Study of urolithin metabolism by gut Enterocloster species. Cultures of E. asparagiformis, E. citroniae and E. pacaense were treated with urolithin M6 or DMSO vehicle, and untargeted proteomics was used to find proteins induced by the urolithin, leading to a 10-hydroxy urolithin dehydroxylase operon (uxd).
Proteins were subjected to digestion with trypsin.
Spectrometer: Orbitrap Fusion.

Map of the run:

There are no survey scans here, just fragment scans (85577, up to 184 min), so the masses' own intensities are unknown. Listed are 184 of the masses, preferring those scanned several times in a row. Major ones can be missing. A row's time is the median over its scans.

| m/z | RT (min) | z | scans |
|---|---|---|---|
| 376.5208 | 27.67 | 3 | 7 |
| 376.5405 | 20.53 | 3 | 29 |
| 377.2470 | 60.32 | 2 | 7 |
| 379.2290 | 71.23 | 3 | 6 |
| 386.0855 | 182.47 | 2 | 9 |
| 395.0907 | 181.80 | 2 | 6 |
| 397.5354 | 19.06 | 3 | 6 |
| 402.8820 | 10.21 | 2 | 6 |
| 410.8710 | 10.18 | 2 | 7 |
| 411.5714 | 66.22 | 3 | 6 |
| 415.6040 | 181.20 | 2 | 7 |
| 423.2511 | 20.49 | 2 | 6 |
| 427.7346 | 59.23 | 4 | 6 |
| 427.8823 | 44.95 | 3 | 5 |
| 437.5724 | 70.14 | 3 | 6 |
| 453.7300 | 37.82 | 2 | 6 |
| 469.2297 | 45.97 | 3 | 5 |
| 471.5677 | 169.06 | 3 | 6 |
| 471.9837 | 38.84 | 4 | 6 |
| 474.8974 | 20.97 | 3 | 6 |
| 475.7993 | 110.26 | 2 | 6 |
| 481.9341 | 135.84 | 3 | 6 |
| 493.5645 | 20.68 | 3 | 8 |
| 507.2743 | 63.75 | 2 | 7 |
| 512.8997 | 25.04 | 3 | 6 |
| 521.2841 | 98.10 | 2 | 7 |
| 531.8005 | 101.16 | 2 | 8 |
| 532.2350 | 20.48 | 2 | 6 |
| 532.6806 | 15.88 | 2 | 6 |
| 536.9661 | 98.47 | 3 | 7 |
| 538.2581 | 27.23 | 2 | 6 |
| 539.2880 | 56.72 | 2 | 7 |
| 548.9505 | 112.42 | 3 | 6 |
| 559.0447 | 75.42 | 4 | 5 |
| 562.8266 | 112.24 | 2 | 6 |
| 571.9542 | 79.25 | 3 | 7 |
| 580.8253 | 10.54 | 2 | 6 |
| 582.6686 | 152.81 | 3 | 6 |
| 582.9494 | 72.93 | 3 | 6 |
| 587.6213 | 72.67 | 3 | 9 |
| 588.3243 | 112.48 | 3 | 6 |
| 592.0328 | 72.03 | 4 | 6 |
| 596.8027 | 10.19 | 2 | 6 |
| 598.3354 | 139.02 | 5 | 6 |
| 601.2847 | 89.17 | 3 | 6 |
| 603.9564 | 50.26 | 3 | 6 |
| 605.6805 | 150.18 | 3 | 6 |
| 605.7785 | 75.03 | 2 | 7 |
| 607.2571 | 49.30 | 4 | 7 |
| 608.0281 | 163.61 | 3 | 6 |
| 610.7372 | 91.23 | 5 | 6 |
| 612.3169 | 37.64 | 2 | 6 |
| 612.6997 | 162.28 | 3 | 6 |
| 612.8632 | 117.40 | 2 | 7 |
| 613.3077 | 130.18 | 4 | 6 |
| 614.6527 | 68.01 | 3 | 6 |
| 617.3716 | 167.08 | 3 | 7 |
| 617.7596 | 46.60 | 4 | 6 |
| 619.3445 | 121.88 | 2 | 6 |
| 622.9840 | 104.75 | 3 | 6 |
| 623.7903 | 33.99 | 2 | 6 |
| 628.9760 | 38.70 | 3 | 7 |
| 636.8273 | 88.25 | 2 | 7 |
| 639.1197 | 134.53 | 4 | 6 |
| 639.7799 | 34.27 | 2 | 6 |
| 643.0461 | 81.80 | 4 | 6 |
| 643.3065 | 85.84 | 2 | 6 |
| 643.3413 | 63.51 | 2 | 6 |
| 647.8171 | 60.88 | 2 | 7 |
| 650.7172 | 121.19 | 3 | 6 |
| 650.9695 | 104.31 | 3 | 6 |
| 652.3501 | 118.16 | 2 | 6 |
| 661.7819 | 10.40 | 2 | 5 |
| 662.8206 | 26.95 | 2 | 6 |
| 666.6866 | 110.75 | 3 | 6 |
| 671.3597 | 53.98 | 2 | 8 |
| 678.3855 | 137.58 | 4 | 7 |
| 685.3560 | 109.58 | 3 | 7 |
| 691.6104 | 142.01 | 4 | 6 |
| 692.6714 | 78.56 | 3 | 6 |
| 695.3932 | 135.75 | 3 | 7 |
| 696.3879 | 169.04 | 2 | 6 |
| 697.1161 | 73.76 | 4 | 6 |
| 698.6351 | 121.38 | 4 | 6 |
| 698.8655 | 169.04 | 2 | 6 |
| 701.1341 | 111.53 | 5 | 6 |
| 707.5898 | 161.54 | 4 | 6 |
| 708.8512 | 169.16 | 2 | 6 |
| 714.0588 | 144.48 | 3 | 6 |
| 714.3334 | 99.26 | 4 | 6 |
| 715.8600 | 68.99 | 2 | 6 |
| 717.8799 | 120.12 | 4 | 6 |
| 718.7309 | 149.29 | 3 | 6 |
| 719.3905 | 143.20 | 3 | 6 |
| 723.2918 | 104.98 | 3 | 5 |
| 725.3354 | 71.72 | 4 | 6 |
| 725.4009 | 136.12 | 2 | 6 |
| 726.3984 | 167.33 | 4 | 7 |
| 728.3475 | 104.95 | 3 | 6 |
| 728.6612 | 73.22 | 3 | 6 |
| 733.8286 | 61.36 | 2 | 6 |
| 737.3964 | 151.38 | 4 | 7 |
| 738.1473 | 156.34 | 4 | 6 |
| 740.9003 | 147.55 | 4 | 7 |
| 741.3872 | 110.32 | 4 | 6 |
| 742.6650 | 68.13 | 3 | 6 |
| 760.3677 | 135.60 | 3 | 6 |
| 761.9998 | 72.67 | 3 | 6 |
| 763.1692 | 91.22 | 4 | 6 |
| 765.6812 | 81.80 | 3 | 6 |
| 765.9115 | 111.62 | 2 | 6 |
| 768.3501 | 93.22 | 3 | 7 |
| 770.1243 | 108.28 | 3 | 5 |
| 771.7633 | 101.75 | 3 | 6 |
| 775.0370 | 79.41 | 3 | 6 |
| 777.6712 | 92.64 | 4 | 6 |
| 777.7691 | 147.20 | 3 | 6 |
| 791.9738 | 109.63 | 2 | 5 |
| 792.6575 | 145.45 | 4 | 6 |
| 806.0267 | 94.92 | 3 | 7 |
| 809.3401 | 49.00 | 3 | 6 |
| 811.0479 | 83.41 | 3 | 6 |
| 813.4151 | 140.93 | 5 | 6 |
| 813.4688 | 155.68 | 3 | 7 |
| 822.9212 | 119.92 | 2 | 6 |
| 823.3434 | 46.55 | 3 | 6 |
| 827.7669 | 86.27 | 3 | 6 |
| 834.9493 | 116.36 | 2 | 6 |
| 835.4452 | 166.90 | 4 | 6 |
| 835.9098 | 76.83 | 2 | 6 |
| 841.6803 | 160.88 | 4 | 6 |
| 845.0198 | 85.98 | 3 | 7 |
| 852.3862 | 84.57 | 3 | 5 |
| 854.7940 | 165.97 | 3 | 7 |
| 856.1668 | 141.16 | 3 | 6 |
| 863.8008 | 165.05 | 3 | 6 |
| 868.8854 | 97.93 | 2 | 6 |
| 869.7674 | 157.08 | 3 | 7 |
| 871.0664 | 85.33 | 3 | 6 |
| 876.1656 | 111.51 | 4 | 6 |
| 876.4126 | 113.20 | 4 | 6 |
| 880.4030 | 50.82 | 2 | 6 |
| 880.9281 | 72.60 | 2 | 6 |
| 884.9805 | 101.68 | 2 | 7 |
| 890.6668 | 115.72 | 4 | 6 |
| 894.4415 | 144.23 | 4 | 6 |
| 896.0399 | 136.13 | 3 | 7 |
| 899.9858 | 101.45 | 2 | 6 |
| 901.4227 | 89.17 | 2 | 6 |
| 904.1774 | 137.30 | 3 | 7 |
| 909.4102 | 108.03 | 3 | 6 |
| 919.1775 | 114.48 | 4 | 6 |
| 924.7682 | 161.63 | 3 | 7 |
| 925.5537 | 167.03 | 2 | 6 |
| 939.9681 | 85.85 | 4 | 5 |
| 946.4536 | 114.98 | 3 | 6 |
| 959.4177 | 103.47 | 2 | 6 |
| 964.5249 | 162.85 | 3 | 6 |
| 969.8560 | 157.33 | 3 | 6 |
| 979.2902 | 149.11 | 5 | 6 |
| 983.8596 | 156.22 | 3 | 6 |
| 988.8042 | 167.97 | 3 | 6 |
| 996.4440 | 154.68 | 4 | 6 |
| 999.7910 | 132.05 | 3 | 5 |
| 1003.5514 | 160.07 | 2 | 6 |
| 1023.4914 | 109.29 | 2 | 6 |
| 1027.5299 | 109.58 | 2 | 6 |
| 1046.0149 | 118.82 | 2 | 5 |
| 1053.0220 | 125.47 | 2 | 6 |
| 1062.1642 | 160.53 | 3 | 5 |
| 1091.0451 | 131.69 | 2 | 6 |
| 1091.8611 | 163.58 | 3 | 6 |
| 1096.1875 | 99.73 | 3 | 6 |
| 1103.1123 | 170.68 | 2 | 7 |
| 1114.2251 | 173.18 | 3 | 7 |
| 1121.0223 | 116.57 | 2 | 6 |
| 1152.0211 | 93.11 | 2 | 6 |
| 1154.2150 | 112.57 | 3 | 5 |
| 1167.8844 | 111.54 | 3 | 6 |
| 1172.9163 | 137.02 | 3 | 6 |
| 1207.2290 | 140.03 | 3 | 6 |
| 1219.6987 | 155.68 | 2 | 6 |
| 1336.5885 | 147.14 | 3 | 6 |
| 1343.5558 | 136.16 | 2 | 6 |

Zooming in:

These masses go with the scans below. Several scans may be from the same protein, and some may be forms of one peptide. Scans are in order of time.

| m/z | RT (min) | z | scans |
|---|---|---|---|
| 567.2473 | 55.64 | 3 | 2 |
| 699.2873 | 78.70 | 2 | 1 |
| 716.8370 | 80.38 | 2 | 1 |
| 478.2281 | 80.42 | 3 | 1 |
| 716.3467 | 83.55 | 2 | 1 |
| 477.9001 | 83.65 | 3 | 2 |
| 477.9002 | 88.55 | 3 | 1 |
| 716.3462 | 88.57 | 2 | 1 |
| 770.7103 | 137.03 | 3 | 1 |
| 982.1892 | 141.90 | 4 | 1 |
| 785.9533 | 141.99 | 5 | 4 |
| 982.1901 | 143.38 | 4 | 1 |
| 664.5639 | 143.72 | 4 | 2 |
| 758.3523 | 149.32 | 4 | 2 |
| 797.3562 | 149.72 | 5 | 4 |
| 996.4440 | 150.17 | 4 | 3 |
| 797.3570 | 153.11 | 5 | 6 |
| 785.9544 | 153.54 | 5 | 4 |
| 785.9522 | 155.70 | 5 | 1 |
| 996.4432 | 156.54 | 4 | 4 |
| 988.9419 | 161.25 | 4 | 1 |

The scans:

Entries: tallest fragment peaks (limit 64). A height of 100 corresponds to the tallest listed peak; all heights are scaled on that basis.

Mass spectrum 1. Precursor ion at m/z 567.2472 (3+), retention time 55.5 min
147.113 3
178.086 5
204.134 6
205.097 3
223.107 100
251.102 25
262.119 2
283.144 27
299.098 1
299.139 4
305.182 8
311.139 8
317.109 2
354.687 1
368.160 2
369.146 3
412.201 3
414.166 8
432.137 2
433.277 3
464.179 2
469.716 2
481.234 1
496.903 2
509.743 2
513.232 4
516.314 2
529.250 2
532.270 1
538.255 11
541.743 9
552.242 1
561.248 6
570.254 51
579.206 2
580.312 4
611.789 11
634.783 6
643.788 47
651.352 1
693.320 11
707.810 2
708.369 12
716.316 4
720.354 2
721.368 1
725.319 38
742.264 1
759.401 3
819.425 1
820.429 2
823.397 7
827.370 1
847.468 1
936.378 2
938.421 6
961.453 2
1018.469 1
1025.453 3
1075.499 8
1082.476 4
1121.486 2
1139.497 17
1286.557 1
Assignment: SYYFGGSDDGAM[Oxidation]KTGK - confident, 99%
Annotated peaks: 147.11 y(1); 204.13 y(2); 205.10 int FG; 223.11 a(2); 251.10 b(2); 262.12 int FGG; 283.14 int YF-CO; 305.18 y(3); 311.14 int YF; 317.11 int GGSD; 354.69 y(7)++; 368.16 int YFG; 412.20 y(8)++; 414.17 b(3); 433.28 y(4); 469.72 y(9)++; 481.23 y(10)-CH4SO++; 509.74 y(11)-CH4SO++; 513.23 y(10)++; 516.31 y(5)-CH4SO; 538.26 y(12)-CH4SO++; 541.74 y(11)++; 561.25 precursor-H2O+++; 570.25 y(12)++; 580.31 y(5); 611.79 y(13)-CH4SO++; 634.78 y(13)-H2O++; 643.79 y(13)++; 651.35 y(6); 693.32 y(14)-CH4SO++; 708.37 y(7); 716.32 y(14)-H2O++; 725.32 y(14)++; 759.40 y(8)-CH4SO; 823.40 y(8); 938.42 y(9); 961.45 y(10)-CH4SO; 1025.45 y(10); 1075.50 y(12)-CH4SO; 1082.48 y(11); 1121.49 y(12)-H2O; 1139.50 y(12); 1286.56 y(13)

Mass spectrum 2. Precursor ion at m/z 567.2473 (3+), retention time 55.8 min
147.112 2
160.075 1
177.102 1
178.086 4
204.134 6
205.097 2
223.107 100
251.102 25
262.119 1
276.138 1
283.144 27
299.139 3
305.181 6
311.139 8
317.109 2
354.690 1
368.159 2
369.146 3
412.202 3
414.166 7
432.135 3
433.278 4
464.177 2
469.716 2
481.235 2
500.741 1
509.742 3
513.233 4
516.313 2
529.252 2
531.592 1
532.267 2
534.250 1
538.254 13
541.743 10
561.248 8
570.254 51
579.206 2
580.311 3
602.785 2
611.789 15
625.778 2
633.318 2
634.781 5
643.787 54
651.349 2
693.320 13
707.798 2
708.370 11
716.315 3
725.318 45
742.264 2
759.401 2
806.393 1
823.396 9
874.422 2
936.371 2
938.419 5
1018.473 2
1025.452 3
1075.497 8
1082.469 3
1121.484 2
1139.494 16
Same precursor as scan 1 and at about the same time. Recurring here: that scan's y(10), y(10)++, y(11), y(11)++, y(12), y(12)++, y(13)++ and y(14)++.
Assignment: SYYFGGSDDGAM[Oxidation]KTGK - confident, 99%
Annotated peaks: 147.11 y(1); 177.10 int FG-CO; 204.13 y(2); 205.10 int FG; 223.11 a(2); 251.10 b(2); 262.12 int FGG; 276.14 int M[Oxidation]K; 283.14 int YF-CO; 305.18 y(3); 311.14 int YF; 317.11 int GGSD; 354.69 y(7)++; 368.16 int YFG; 412.20 y(8)++; 414.17 b(3); 433.28 y(4); 469.72 y(9)++; 481.24 y(10)-CH4SO++; 509.74 y(11)-CH4SO++; 513.23 y(10)++; 516.31 y(5)-CH4SO; 538.25 y(12)-CH4SO++; 541.74 y(11)++; 561.25 precursor-H2O+++; 570.25 y(12)++; 580.31 y(5); 611.79 y(13)-CH4SO++; 634.78 y(13)-H2O++; 643.79 y(13)++; 651.35 y(6); 693.32 y(14)-CH4SO++; 708.37 y(7); 716.32 y(14)-H2O++; 725.32 y(14)++; 759.40 y(8)-CH4SO; 823.40 y(8); 874.42 y(9)-CH4SO; 938.42 y(9); 1018.47 y(11)-CH4SO; 1025.45 y(10); 1075.50 y(12)-CH4SO; 1082.47 y(11); 1121.48 y(12)-H2O; 1139.49 y(12)

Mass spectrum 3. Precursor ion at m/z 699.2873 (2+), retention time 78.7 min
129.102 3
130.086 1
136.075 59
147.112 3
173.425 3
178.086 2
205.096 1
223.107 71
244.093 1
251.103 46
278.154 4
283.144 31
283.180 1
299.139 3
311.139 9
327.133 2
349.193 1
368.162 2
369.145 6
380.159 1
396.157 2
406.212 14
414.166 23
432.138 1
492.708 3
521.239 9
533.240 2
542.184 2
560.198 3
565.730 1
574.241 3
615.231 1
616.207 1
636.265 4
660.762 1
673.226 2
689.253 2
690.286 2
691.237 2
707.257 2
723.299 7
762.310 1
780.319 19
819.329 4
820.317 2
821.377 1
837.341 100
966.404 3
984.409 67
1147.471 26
Against scan 1, this peptide measures about 302.16 Da lighter. The peaks in common include scan 1's b(2), b(3) and y(1). Moved by the same mass: that scan's y(5) to 278.15 (y(2) here), y(6) to 349.19 (y(3) here), y(7) to 406.21 (y(4) here), y(8) to 521.24 (y(5) here), y(9) to 636.27 (y(6) here).
Assignment: SYYFGGSDDGAMK - confident, 99%
Annotated peaks: 129.10 y(1)-H2O; 130.09 y(1)-NH3; 136.08 imm. Y; 147.11 y(1); 205.10 int FG; 223.11 a(2); 244.09 int DGA; 251.10 b(2); 278.15 y(2); 283.14 int YF-CO; 299.14 int YY-CO; 311.14 int YF; 327.13 int YY; 349.19 y(3); 368.16 int YFG; 396.16 b(3)-H2O; 406.21 y(4); 414.17 b(3); 492.71 y(10)++; 521.24 y(5); 565.73 y(11)-NH3++; 574.24 y(11)++; 636.27 y(6); 690.29 precursor-H2O++; 723.30 y(7); 762.31 b(7); 780.32 y(8); 819.33 y(9)-H2O; 820.32 y(9)-NH3; 837.34 y(9); 966.40 y(10)-H2O; 984.41 y(10); 1147.47 y(11)

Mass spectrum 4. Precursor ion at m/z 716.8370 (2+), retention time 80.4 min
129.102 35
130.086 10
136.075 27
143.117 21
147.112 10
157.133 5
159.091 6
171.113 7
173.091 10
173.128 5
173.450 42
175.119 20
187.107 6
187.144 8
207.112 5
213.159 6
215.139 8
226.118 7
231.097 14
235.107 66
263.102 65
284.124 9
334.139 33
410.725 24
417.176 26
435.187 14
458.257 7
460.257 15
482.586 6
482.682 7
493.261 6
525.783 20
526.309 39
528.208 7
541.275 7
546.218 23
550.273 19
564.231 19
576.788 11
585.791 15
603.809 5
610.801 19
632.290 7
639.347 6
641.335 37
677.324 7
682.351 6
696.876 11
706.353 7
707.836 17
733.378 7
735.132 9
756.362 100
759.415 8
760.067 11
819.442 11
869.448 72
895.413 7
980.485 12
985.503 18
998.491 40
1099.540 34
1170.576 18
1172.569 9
Assignment: DFATEIN[Deamidated]DHTIR - confident, 99%
Annotated peaks: 173.09 int AT; 175.12 y(1); 187.14 int TI-CO; 215.14 int TI; 231.10 int TE; 235.11 a(2); 263.10 b(2); 334.14 b(3); 417.18 b(4)-H2O; 435.19 b(4); 526.31 y(4); 546.22 b(5)-H2O; 550.27 y(9)++; 564.23 b(5); 576.79 y(10)-H2O++; 585.79 y(10)++; 641.34 y(5); 707.84 precursor-H2O++; 756.36 y(6); 869.45 y(7); 980.49 y(8)-H2O; 998.49 y(8); 1099.54 y(9); 1170.58 y(10)

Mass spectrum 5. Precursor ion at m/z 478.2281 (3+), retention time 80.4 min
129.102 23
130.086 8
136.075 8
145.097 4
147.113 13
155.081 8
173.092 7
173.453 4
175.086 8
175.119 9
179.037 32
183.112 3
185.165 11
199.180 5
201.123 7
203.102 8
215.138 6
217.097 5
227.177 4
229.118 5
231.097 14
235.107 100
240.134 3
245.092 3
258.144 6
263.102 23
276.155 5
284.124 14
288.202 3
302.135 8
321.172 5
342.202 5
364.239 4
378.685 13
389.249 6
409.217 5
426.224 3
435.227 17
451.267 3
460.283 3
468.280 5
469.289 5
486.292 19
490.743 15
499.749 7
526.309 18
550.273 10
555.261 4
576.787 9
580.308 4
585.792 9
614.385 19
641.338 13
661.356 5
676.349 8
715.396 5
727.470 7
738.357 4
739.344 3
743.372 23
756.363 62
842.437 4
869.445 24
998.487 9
Same neutral mass as scan 4, at another charge and at about the same time. The peaks in common include scan 4's y(1), y(4), y(5), y(6), y(7), y(8), y(9)++ and y(10)++.
Assignment: DFATEIN[Deamidated]DHTIR - confident, 99%
Annotated peaks: 145.10 int AT-CO; 155.08 int AT-H2O; 173.09 int AT; 175.12 y(1); 201.12 int IN[Deamidated]-CO; 203.10 int TE-CO; 215.14 int TI; 229.12 int IN[Deamidated]; 231.10 int TE; 235.11 a(2); 245.09 b(2)-H2O; 263.10 b(2); 284.12 int ATE-H2O; 288.20 y(2); 302.14 int ATE; 321.17 y(5)++; 378.69 y(6)++; 389.25 y(3); 426.22 y(7)-H2O++; 435.23 y(7)++; 490.74 y(8)-H2O++; 499.75 y(8)++; 526.31 y(4); 550.27 y(9)++; 576.79 y(10)-H2O++; 585.79 y(10)++; 641.34 y(5); 738.36 y(6)-H2O; 756.36 y(6); 869.45 y(7); 998.49 y(8)

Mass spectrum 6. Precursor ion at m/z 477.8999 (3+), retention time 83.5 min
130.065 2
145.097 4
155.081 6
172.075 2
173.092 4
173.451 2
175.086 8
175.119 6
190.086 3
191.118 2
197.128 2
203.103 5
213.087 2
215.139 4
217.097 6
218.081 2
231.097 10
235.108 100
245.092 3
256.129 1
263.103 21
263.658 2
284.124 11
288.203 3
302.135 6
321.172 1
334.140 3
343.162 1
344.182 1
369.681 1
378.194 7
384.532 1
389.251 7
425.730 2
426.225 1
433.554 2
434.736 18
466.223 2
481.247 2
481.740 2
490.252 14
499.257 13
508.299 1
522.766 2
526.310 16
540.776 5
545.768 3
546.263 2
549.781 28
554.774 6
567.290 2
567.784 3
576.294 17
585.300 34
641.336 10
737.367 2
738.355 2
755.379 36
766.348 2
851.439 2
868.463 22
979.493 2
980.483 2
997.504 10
Compared with scan 4, this peptide measures about 0.98 Da lighter. Recurring here: scan 4's b(2), b(3), y(1), y(4) and y(5). Moved by the same mass, divided by the ion's charge: that scan's y(6) to 755.38, y(7) to 868.46, y(8) to 997.50, y(9)++ to 549.78, y(10)++ to 585.30.
Assignment: DFATEINDHTIR - confident, 99%
Annotated peaks: 145.10 int AT-CO; 155.08 int AT-H2O; 173.09 int AT; 175.12 y(1); 197.13 int TI-H2O; 203.10 int TE-CO; 213.09 int TE-H2O; 215.14 int TI; 231.10 int TE; 235.11 a(2); 245.09 b(2)-H2O; 263.10 b(2); 263.66 y(4)++; 284.12 int ATE-H2O; 288.20 y(2); 302.14 int ATE; 321.17 y(5)++; 334.14 b(3); 343.16 int IND; 344.18 int TEI; 369.68 y(6)-NH3++; 378.19 y(6)++; 389.25 y(3); 425.73 y(7)-H2O++; 426.23 y(7)-NH3++; 434.74 y(7)++; 490.25 y(8)-H2O++; 499.26 y(8)++; 508.30 y(4)-H2O; 526.31 y(4); 540.78 y(9)-H2O++; 549.78 y(9)++; 576.29 y(10)-H2O++; 585.30 y(10)++; 641.34 y(5); 737.37 y(6)-H2O; 738.36 y(6)-NH3; 755.38 y(6); 851.44 y(7)-NH3; 868.46 y(7); 979.49 y(8)-H2O; 980.48 y(8)-NH3; 997.50 y(8)

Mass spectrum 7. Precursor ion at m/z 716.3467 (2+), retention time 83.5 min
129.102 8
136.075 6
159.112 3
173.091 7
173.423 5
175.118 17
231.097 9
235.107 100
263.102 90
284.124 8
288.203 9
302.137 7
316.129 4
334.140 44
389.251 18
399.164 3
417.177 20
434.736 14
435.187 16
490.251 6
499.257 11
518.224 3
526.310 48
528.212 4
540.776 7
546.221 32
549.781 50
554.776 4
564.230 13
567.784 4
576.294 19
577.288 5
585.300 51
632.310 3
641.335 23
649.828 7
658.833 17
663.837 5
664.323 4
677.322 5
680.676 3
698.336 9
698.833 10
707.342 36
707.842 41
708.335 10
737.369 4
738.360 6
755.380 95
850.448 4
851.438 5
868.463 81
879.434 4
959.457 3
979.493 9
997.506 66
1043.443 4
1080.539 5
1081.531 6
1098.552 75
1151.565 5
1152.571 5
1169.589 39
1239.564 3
Same neutral mass as scan 6, at another charge and at about the same time. Shared peaks include scan 6's y(5), y(6), y(7), y(7)++, y(8), y(8)++, y(9)++ and y(10)++.
Assignment: DFATEINDHTIR - confident, 99%
Annotated peaks: 173.09 int AT; 175.12 y(1); 231.10 int TE; 235.11 a(2); 263.10 b(2); 284.12 int ATE-H2O; 288.20 y(2); 302.14 int ATE; 316.13 b(3)-H2O; 334.14 b(3); 389.25 y(3); 417.18 b(4)-H2O; 434.74 y(7)++; 435.19 b(4); 490.25 y(8)-H2O++; 499.26 y(8)++; 526.31 y(4); 540.78 y(9)-H2O++; 546.22 b(5)-H2O; 549.78 y(9)++; 564.23 b(5); 576.29 y(10)-H2O++; 585.30 y(10)++; 641.34 y(5); 649.83 y(11)-H2O++; 658.83 y(11)++; 707.34 precursor-H2O++; 707.84 precursor-H2O++ 13C; 737.37 y(6)-H2O; 755.38 y(6); 850.45 y(7)-H2O; 851.44 y(7)-NH3; 868.46 y(7); 979.49 y(8)-H2O; 997.51 y(8); 1043.44 b(9); 1080.54 y(9)-H2O; 1081.53 y(9)-NH3; 1098.55 y(9); 1152.57 y(10)-NH3; 1169.59 y(10); 1239.56 b(11)-H2O

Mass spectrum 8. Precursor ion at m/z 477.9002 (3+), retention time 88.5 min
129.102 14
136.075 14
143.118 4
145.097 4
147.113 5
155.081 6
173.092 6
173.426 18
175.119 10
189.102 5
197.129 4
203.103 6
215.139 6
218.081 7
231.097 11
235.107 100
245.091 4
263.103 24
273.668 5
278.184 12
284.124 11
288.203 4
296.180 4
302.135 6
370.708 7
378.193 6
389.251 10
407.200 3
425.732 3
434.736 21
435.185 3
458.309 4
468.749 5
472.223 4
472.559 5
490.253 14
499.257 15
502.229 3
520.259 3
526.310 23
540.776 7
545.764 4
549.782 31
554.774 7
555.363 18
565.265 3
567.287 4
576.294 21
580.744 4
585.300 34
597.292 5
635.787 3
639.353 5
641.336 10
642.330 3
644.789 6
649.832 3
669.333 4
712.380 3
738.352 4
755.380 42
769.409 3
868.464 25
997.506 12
Same neutral mass as scan 7, in a different charge state, but 5 min later. Recurring here: that scan's y(5), y(6), y(7), y(7)++, y(8), y(8)++, y(9)++ and y(10)++.
Assignment: DFATEINDHTIR - confident, 99%
Annotated peaks: 145.10 int AT-CO; 155.08 int AT-H2O; 173.09 int AT; 175.12 y(1); 197.13 int TI-H2O; 203.10 int TE-CO; 215.14 int TI; 231.10 int TE; 235.11 a(2); 245.09 b(2)-H2O; 263.10 b(2); 284.12 int ATE-H2O; 288.20 y(2); 302.14 int ATE; 378.19 y(6)++; 389.25 y(3); 425.73 y(7)-H2O++; 434.74 y(7)++; 435.19 b(4); 472.22 precursor-NH3+++; 472.56 precursor-NH3+++ 13C; 490.25 y(8)-H2O++; 499.26 y(8)++; 526.31 y(4); 540.78 y(9)-H2O++; 549.78 y(9)++; 576.29 y(10)-H2O++; 585.30 y(10)++; 641.34 y(5); 649.83 y(11)-H2O++; 738.35 y(6)-NH3; 755.38 y(6); 868.46 y(7); 997.51 y(8)

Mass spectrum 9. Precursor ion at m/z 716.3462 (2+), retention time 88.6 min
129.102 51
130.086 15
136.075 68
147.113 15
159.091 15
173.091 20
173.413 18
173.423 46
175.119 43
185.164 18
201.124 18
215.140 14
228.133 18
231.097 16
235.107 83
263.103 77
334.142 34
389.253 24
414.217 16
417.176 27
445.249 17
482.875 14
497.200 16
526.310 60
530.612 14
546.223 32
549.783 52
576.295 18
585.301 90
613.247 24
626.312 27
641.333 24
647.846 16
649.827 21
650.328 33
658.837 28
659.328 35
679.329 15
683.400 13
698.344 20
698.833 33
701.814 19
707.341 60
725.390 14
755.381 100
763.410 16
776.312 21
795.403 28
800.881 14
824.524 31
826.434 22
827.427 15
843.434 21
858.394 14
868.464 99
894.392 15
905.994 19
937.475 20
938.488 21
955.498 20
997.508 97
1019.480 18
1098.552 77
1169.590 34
The same neutral mass as scan 6, in a different charge state, but 5 min later. Recurring here: scan 6's y(3), y(4), y(5), y(6), y(7), y(8), y(9)++ and y(10)++.
Assignment: DFATEINDHTIR - confident, 99%
Annotated peaks: 173.09 int AT; 175.12 y(1); 215.14 int TI; 228.13 int IN; 231.10 int TE; 235.11 a(2); 263.10 b(2); 334.14 b(3); 389.25 y(3); 417.18 b(4)-H2O; 526.31 y(4); 546.22 b(5)-H2O; 549.78 y(9)++; 576.30 y(10)-H2O++; 585.30 y(10)++; 641.33 y(5); 649.83 y(11)-H2O++; 650.33 y(11)-NH3++; 658.84 y(11)++; 707.34 precursor-H2O++; 755.38 y(6); 868.46 y(7); 997.51 y(8); 1098.55 y(9); 1169.59 y(10)

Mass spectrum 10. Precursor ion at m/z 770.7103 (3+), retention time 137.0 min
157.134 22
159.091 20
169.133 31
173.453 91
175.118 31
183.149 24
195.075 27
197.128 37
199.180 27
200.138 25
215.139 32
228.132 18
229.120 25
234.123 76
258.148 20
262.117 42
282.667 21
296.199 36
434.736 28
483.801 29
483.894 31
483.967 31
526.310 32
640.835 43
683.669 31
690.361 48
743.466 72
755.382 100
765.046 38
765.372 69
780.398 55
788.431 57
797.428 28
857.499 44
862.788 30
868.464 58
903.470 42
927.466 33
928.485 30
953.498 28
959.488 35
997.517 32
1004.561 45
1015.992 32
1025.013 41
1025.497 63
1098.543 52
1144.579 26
Against scan 7, this peptide measures about 878.43 Da heavier. The peaks in common include that scan's y(1), y(4), y(6), y(7), y(7)++, y(8) and y(9).
Assignment: NFDQFVKDFATEINDHTIR - confident, 99%
Annotated peaks: 175.12 y(1); 234.12 a(2); 262.12 b(2); 434.74 y(7)++; 526.31 y(4); 683.67 y(17)+++; 755.38 y(6); 765.05 precursor-NH3+++; 780.40 y(13)++; 868.46 y(7); 903.47 y(15)++; 997.52 y(8); 1015.99 y(17)-H2O++; 1025.01 y(17)++; 1098.54 y(9)

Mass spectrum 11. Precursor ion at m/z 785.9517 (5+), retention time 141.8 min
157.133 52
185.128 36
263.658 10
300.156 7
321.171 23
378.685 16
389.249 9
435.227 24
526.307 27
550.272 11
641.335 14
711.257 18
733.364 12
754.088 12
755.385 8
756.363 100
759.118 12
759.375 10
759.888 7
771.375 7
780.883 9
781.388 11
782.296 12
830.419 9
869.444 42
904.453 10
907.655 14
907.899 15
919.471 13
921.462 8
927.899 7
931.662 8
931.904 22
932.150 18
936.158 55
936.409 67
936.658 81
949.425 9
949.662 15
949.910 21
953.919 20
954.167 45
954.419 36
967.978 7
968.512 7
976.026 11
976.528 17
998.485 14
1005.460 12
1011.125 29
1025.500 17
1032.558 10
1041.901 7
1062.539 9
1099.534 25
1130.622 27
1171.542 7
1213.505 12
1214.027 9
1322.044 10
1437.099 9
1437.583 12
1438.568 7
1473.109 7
Against scan 5, this peptide measures about 2493.06 Da heavier. The peaks in common include scan 5's y(5), y(5)++, y(6), y(6)++, y(7), y(7)++, y(8) and y(9)++.
Assignment: LADDDDLHPYDTEDNFDQFVKDFATEIN[Deamidated]DHTIR - probable, 90%
Annotated peaks: 157.13 a(2); 185.13 b(2); 263.66 y(4)++; 300.16 b(3); 321.17 y(5)++; 378.69 y(6)++; 389.25 y(3); 435.23 y(7)++; 526.31 y(4); 550.27 y(9)++; 641.34 y(5); 756.36 y(6); 780.88 y(13)++; 781.39 y(13)++ 13C; 830.42 y(14)++; 869.44 y(7); 967.98 y(16)++; 998.49 y(8); 1011.13 y(25)+++; 1025.50 y(17)++; 1099.53 y(9); 1213.51 b(31)+++

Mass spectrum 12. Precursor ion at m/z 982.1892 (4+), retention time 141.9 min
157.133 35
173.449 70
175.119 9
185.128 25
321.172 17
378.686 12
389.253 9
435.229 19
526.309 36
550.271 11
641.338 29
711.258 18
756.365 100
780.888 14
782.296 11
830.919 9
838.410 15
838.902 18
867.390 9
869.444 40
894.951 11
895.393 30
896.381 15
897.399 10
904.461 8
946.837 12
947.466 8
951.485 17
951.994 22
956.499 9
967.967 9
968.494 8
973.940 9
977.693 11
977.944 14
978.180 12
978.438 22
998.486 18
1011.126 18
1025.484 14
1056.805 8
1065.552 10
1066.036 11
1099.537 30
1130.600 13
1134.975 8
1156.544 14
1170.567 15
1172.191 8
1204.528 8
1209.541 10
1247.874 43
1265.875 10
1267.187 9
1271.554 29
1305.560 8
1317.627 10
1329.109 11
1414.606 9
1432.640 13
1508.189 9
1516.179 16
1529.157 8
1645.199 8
The same neutral mass as scan 11, in a different charge state and at about the same time. The peaks in common include scan 11's y(7)++, y(8), y(9), y(9)++, y(13)++, y(16)++, y(17)++ and y(25)+++.
Assignment: LADDDDLHPYDTEDNFDQFVKDFATEIN[Deamidated]DHTIR - confident, 99%
Annotated peaks: 157.13 a(2); 175.12 y(1); 185.13 b(2); 321.17 y(5)++; 378.69 y(6)++; 389.25 y(3); 435.23 y(7)++; 526.31 y(4); 550.27 y(9)++; 641.34 y(5); 756.37 y(6); 780.89 y(13)++; 867.39 a(8); 869.44 y(7); 894.95 y(15)-H2O++; 895.39 b(8); 967.97 y(16)++; 977.69 precursor-H2O++++; 977.94 precursor-NH3++++; 998.49 y(8); 1011.13 y(25)+++; 1025.48 y(17)++; 1056.81 y(26)+++; 1099.54 y(9); 1170.57 y(10); 1209.54 y(30)+++; 1247.87 y(31)+++; 1271.55 y(32)+++; 1317.63 y(11); 1516.18 y(25)++; 1529.16 b(26)++

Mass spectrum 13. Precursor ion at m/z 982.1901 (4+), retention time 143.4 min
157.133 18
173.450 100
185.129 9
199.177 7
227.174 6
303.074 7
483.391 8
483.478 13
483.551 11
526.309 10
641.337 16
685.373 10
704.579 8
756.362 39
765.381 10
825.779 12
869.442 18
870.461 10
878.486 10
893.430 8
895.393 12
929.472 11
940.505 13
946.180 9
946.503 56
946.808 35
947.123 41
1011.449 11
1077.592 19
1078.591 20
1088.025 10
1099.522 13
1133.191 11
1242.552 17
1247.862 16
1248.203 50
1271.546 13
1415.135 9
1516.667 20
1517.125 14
Same precursor as scan 12. Recurring here: that scan's b(8), y(4), y(5), y(6), y(7), y(9), y(31)+++ and y(32)+++.
Assignment: LADDDDLHPYDTEDNFDQFVKDFATEIN[Deamidated]DHTIR - probable, 90%
Annotated peaks: 157.13 a(2); 185.13 b(2); 526.31 y(4); 641.34 y(5); 756.36 y(6); 869.44 y(7); 895.39 b(8); 1099.52 y(9); 1247.86 y(31)+++; 1248.20 y(31)+++ 13C; 1271.55 y(32)+++

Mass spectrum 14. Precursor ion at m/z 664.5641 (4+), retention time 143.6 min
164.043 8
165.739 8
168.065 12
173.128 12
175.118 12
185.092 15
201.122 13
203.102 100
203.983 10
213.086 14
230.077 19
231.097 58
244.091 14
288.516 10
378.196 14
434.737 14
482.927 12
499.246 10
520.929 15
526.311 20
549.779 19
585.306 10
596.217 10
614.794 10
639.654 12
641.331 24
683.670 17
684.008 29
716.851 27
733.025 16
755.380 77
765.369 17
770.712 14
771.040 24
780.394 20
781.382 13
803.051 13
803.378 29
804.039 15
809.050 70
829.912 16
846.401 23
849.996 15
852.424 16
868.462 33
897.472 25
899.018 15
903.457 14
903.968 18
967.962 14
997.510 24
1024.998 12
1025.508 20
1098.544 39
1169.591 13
Compared with scan 10, this peptide measures about 345.12 Da heavier. Recurring here: that scan's y(7), y(7)++, y(8), y(9), y(13)++, y(15)++, y(17)++ and y(17)+++.
Assignment: TEDNFDQFVKDFATEINDHTIR - confident, 99%
Annotated peaks: 175.12 y(1); 203.10 a(2); 213.09 b(2)-H2O; 230.08 int DN; 231.10 b(2); 244.09 int DQ; 378.20 y(6)++; 434.74 y(7)++; 526.31 y(4); 549.78 y(9)++; 585.31 y(10)++; 641.33 y(5); 683.67 y(17)+++; 684.01 y(17)+++ 13C; 755.38 y(6); 770.71 y(19)+++; 771.04 y(19)+++ 13C; 780.39 y(13)++; 809.05 y(20)+++; 868.46 y(7); 903.46 y(15)++; 997.51 y(8); 1025.00 y(17)++; 1025.51 y(17)++ 13C; 1098.54 y(9); 1169.59 y(10)

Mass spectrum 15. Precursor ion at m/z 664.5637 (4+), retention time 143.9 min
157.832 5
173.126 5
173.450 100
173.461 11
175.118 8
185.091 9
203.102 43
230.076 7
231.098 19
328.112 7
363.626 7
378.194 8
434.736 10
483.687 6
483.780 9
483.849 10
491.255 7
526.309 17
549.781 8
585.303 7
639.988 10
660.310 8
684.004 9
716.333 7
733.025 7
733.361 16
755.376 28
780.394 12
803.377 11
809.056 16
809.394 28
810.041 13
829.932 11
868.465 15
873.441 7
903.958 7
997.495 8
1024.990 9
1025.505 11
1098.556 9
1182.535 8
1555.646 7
Same precursor as scan 14 and at about the same time. Shared peaks include that scan's y(7)++, y(8), y(9), y(9)++, y(10)++, y(13)++, y(17)++ and y(20)+++.
Assignment: TEDNFDQFVKDFATEINDHTIR - confident, 99%
Annotated peaks: 175.12 y(1); 203.10 a(2); 230.08 int DN; 231.10 b(2); 328.11 b(3)-H2O; 378.19 y(6)++; 434.74 y(7)++; 526.31 y(4); 549.78 y(9)++; 585.30 y(10)++; 660.31 precursor-NH3++++; 755.38 y(6); 780.39 y(13)++; 809.06 y(20)+++; 809.39 y(20)+++ 13C; 829.93 y(14)++; 868.47 y(7); 997.50 y(8); 1024.99 y(17)++; 1098.56 y(9)

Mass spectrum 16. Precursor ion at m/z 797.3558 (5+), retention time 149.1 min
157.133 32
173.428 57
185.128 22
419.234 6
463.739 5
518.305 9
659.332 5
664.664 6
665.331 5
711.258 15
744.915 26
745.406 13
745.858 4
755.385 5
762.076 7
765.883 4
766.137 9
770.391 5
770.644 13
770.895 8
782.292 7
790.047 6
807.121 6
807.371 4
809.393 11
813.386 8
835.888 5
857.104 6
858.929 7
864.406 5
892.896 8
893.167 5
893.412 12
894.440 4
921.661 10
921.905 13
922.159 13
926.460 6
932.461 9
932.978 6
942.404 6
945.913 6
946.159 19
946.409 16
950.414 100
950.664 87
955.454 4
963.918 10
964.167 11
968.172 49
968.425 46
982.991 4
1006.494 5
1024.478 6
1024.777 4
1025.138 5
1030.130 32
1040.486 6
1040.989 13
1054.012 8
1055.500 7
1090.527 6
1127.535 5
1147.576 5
Assignment: not identified

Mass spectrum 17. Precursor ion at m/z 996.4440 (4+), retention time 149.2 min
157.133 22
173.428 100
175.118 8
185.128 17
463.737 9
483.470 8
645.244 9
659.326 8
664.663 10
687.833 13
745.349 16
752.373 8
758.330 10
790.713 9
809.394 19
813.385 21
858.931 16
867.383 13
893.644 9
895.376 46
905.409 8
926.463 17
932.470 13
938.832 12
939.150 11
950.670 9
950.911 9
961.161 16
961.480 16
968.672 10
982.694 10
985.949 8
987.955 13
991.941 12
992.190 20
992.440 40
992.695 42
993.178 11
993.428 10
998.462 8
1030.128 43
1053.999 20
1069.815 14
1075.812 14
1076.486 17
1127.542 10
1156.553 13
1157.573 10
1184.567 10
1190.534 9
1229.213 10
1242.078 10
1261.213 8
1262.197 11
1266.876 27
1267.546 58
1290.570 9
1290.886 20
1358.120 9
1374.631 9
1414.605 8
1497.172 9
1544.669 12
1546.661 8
Assignment: no reliable match

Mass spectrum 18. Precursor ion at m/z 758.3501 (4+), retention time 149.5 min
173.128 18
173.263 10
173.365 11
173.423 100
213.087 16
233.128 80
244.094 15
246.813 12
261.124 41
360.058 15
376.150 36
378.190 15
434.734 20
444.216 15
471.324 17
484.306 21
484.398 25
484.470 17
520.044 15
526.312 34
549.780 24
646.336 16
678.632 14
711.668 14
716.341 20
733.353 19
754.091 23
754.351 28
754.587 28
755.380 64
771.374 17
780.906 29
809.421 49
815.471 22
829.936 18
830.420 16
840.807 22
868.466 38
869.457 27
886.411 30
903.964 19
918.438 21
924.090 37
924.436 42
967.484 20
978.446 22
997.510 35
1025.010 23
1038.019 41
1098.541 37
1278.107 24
Against scan 14, the neutral mass is about 375.14 Da heavier. Recurring here: scan 14's y(6), y(6)++, y(7), y(7)++, y(8), y(9), y(9)++ and y(17)++.
Assignment: PYDTEDNFDQFVKDFATEINDHTIR - confident, 99%
Annotated peaks: 233.13 a(2); 244.09 int DQ; 261.12 b(2); 376.15 b(3); 378.19 y(6)++; 434.73 y(7)++; 526.31 y(4); 549.78 y(9)++; 716.34 y(12)++; 754.09 precursor-NH3++++; 755.38 y(6); 771.37 y(13)-H2O++; 829.94 y(14)++; 868.47 y(7); 924.09 y(23)+++; 967.48 y(16)++; 978.45 y(24)+++; 997.51 y(8); 1025.01 y(17)++; 1098.54 y(9)

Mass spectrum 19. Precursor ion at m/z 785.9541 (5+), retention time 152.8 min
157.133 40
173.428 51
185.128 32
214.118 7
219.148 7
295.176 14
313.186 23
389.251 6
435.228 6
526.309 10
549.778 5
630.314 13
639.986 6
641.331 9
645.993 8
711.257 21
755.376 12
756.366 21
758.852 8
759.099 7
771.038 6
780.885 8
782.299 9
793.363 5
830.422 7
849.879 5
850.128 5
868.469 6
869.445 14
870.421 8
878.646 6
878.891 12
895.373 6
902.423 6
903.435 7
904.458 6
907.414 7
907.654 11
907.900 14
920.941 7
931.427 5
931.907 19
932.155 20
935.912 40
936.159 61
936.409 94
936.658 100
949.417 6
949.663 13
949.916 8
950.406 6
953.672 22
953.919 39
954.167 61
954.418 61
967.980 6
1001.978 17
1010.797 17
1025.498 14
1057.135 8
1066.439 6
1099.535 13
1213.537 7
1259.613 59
Same neutral mass as scan 13, at another charge, but 9 min later. The peaks in common include that scan's b(2), b(8), y(4), y(5), y(6), y(7) and y(9).
Assignment: LADDDDLHPYDTEDNFDQFVKDFATEIN[Deamidated]DHTIR - probable, 90%
Annotated peaks: 157.13 a(2); 185.13 b(2); 389.25 y(3); 435.23 y(7)++; 526.31 y(4); 641.33 y(5); 756.37 y(6); 771.04 y(19)+++; 780.89 y(13)++; 830.42 y(14)++; 869.45 y(7); 895.37 b(8); 967.98 y(16)++; 1025.50 y(17)++; 1099.54 y(9); 1213.54 b(31)+++

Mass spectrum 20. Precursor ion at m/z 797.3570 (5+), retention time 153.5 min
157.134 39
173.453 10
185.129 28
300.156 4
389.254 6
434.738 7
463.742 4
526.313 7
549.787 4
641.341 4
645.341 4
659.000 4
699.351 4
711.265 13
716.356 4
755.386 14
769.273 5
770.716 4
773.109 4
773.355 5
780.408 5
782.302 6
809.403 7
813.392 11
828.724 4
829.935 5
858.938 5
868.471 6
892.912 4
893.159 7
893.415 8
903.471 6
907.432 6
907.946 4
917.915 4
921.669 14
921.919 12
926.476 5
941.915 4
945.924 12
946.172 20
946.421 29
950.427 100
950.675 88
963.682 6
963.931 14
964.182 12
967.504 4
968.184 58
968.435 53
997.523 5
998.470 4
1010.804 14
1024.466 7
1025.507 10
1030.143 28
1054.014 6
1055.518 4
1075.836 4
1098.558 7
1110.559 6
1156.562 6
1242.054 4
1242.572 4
Assignment: unknown

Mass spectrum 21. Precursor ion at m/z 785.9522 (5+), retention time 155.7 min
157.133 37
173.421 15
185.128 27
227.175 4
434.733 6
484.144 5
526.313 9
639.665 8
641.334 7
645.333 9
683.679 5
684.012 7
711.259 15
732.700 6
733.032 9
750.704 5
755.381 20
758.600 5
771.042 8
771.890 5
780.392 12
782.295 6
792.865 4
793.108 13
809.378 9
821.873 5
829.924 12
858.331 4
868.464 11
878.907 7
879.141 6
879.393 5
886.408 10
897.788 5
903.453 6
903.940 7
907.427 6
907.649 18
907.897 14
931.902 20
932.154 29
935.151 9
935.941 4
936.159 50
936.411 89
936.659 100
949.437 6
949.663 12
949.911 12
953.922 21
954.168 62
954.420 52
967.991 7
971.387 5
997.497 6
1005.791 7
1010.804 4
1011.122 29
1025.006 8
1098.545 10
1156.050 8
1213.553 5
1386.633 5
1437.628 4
Same precursor as scan 11, but 14 min later. A modification may sit on another residue here, which would move the fragments between the two sites. The peaks in common include that scan's b(2), y(4), y(5) and y(25)+++.
Assignment: LADDDDLHPYDTEDN[Deamidated]FDQFVKDFATEINDHTIR - probable, 90%
Annotated peaks: 157.13 a(2); 185.13 b(2); 434.73 y(7)++; 526.31 y(4); 641.33 y(5); 645.33 y(16)+++; 683.68 y(17)+++; 684.01 y(17)+++ 13C; 732.70 y(18)+++; 733.03 y(18)+++ 13C; 755.38 y(6); 771.04 y(19)+++; 771.89 y(13)-NH3++; 780.39 y(13)++; 809.38 y(20)+++; 829.92 y(14)++; 868.46 y(7); 903.45 y(15)++; 997.50 y(8); 1011.12 y(25)+++; 1025.01 y(17)++; 1098.55 y(9); 1156.05 y(19)++; 1213.55 y(20)++

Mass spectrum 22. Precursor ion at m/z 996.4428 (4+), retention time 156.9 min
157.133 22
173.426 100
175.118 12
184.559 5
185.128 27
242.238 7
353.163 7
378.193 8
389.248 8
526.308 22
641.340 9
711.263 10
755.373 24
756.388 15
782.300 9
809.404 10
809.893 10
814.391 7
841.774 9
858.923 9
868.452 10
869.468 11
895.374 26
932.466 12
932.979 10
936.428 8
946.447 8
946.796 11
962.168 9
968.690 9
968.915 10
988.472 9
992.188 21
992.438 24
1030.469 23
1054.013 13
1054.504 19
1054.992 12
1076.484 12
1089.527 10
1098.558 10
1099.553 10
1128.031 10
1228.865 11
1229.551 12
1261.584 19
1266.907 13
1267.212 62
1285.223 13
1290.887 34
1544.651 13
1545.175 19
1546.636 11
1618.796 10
Assignment: LADDDDLHPYDTEDNFDQFVK[Carboxymethyl]DFATEINDHTIR - unlikely, 35%
Annotated peaks: 157.13 a(2); 175.12 y(1); 185.13 b(2); 378.19 y(6)++; 389.25 y(3); 526.31 y(4); 641.34 y(5); 755.37 y(6); 809.40 y(13)++; 858.92 y(14)++; 868.45 y(7); 895.37 b(8); 932.47 y(15)++; 992.19 precursor-NH3++++; 992.44 b(9); 1054.01 y(17)++; 1098.56 y(9); 1099.55 y(9) 13C; 1266.91 y(31)+++

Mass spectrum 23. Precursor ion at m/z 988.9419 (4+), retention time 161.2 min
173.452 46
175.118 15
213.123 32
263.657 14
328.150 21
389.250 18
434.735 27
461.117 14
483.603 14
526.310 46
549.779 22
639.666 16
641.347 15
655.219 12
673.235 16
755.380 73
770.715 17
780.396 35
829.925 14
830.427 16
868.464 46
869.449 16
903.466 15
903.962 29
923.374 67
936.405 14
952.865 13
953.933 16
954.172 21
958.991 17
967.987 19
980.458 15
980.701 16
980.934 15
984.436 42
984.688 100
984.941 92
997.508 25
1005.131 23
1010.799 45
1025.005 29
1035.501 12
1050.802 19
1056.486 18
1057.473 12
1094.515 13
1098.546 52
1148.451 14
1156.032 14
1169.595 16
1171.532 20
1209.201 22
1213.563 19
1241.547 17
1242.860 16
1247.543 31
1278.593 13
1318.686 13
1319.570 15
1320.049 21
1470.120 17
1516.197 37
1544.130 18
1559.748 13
Relative to scan 12, the neutral mass is about 27.01 Da heavier. Recurring here: that scan's y(1), y(3), y(4) and y(5).
Assignment: [Formyl]-LADDDDLHPYDTEDNFDQFVKDFATEINDHTIR - probable, 90%
Annotated peaks: 175.12 y(1); 213.12 b(2); 263.66 y(4)++; 328.15 b(3); 389.25 y(3); 434.74 y(7)++; 461.12 int DDDD; 526.31 y(4); 549.78 y(9)++; 641.35 y(5); 655.22 b(6)-H2O; 673.24 b(6); 755.38 y(6); 770.72 y(19)+++; 780.40 y(13)++; 829.93 y(14)++; 830.43 y(14)++ 13C; 868.46 y(7); 903.47 y(15)++; 903.96 y(15)++ 13C; 923.37 b(8); 952.87 b(16)++; 958.99 y(16)-NH3++; 984.44 precursor-H2O++++; 984.69 precursor-NH3++++; 984.94 precursor-NH3++++ 13C; 997.51 y(8); 1010.80 y(25)+++; 1025.01 y(17)++; 1056.49 y(26)+++; 1098.55 y(9); 1169.60 y(10); 1209.20 y(30)+++; 1247.54 y(31)+++; 1470.12 b(25)-NH3++

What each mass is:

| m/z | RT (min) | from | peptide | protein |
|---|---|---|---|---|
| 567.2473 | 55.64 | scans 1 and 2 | SYYFGGSDDGAM[Oxidation]KTGK | Cell wall-binding repeat protein (C0DBP8) |
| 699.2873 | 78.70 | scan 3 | SYYFGGSDDGAMK | Cell wall-binding repeat protein (C0DBP8) |
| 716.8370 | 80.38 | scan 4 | DFATEIN[Deamidated]DHTIR | Cell wall-binding repeat protein (C0DBP8) |
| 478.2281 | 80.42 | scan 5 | DFATEIN[Deamidated]DHTIR | Cell wall-binding repeat protein (C0DBP8) |
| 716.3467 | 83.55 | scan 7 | DFATEINDHTIR | Cell wall-binding repeat protein (C0DBP8) |
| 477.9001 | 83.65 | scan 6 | DFATEINDHTIR | Cell wall-binding repeat protein (C0DBP8) |
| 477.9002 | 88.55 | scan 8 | DFATEINDHTIR | Cell wall-binding repeat protein (C0DBP8) |
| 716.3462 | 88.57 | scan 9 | DFATEINDHTIR | Cell wall-binding repeat protein (C0DBP8) |
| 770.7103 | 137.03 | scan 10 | NFDQFVKDFATEINDHTIR | Cell wall-binding repeat protein (C0DBP8) |
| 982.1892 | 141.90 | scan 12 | LADDDDLHPYDTEDNFDQFVKDFATEIN[Deamidated]DHTIR | Cell wall-binding repeat protein (C0DBP8) |
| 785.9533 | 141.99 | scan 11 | LADDDDLHPYDTEDNFDQFVKDFATEIN[Deamidated]DHTIR | Cell wall-binding repeat protein (C0DBP8) |
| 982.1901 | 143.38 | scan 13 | LADDDDLHPYDTEDNFDQFVKDFATEIN[Deamidated]DHTIR | Cell wall-binding repeat protein (C0DBP8) |
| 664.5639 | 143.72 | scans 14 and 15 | TEDNFDQFVKDFATEINDHTIR | Cell wall-binding repeat protein (C0DBP8) |
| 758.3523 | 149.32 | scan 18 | PYDTEDNFDQFVKDFATEINDHTIR | Cell wall-binding repeat protein (C0DBP8) |
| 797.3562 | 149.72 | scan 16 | unknown | - |
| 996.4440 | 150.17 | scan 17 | unknown | - |
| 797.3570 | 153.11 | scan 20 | unknown | - |
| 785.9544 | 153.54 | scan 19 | LADDDDLHPYDTEDNFDQFVKDFATEIN[Deamidated]DHTIR | Cell wall-binding repeat protein (C0DBP8) |
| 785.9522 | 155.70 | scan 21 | LADDDDLHPYDTEDN[Deamidated]FDQFVKDFATEINDHTIR | Cell wall-binding repeat protein (C0DBP8) |
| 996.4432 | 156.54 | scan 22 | LADDDDLHPYDTEDNFDQFVK[Carboxymethyl]DFATEINDHTIR (only a guess) | Cell wall-binding repeat protein (C0DBP8), if the peptide is right |
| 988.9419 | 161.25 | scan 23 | [Formyl]-LADDDDLHPYDTEDNFDQFVKDFATEINDHTIR | Cell wall-binding repeat protein (C0DBP8) |

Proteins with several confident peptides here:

- Scans 1, 2, 3, 4, 5, 6, 7, 8, 9, 10, 11, 12, 13, 14, 15, 18, 19, 21 and 23: 7 peptides of Cell wall-binding repeat protein (CLOSTASPAR_06705, C0DBP8, [Clostridium] asparagiforme). These scans cover residues 316-364 of its 501 residues. Scan 22 may belong here too.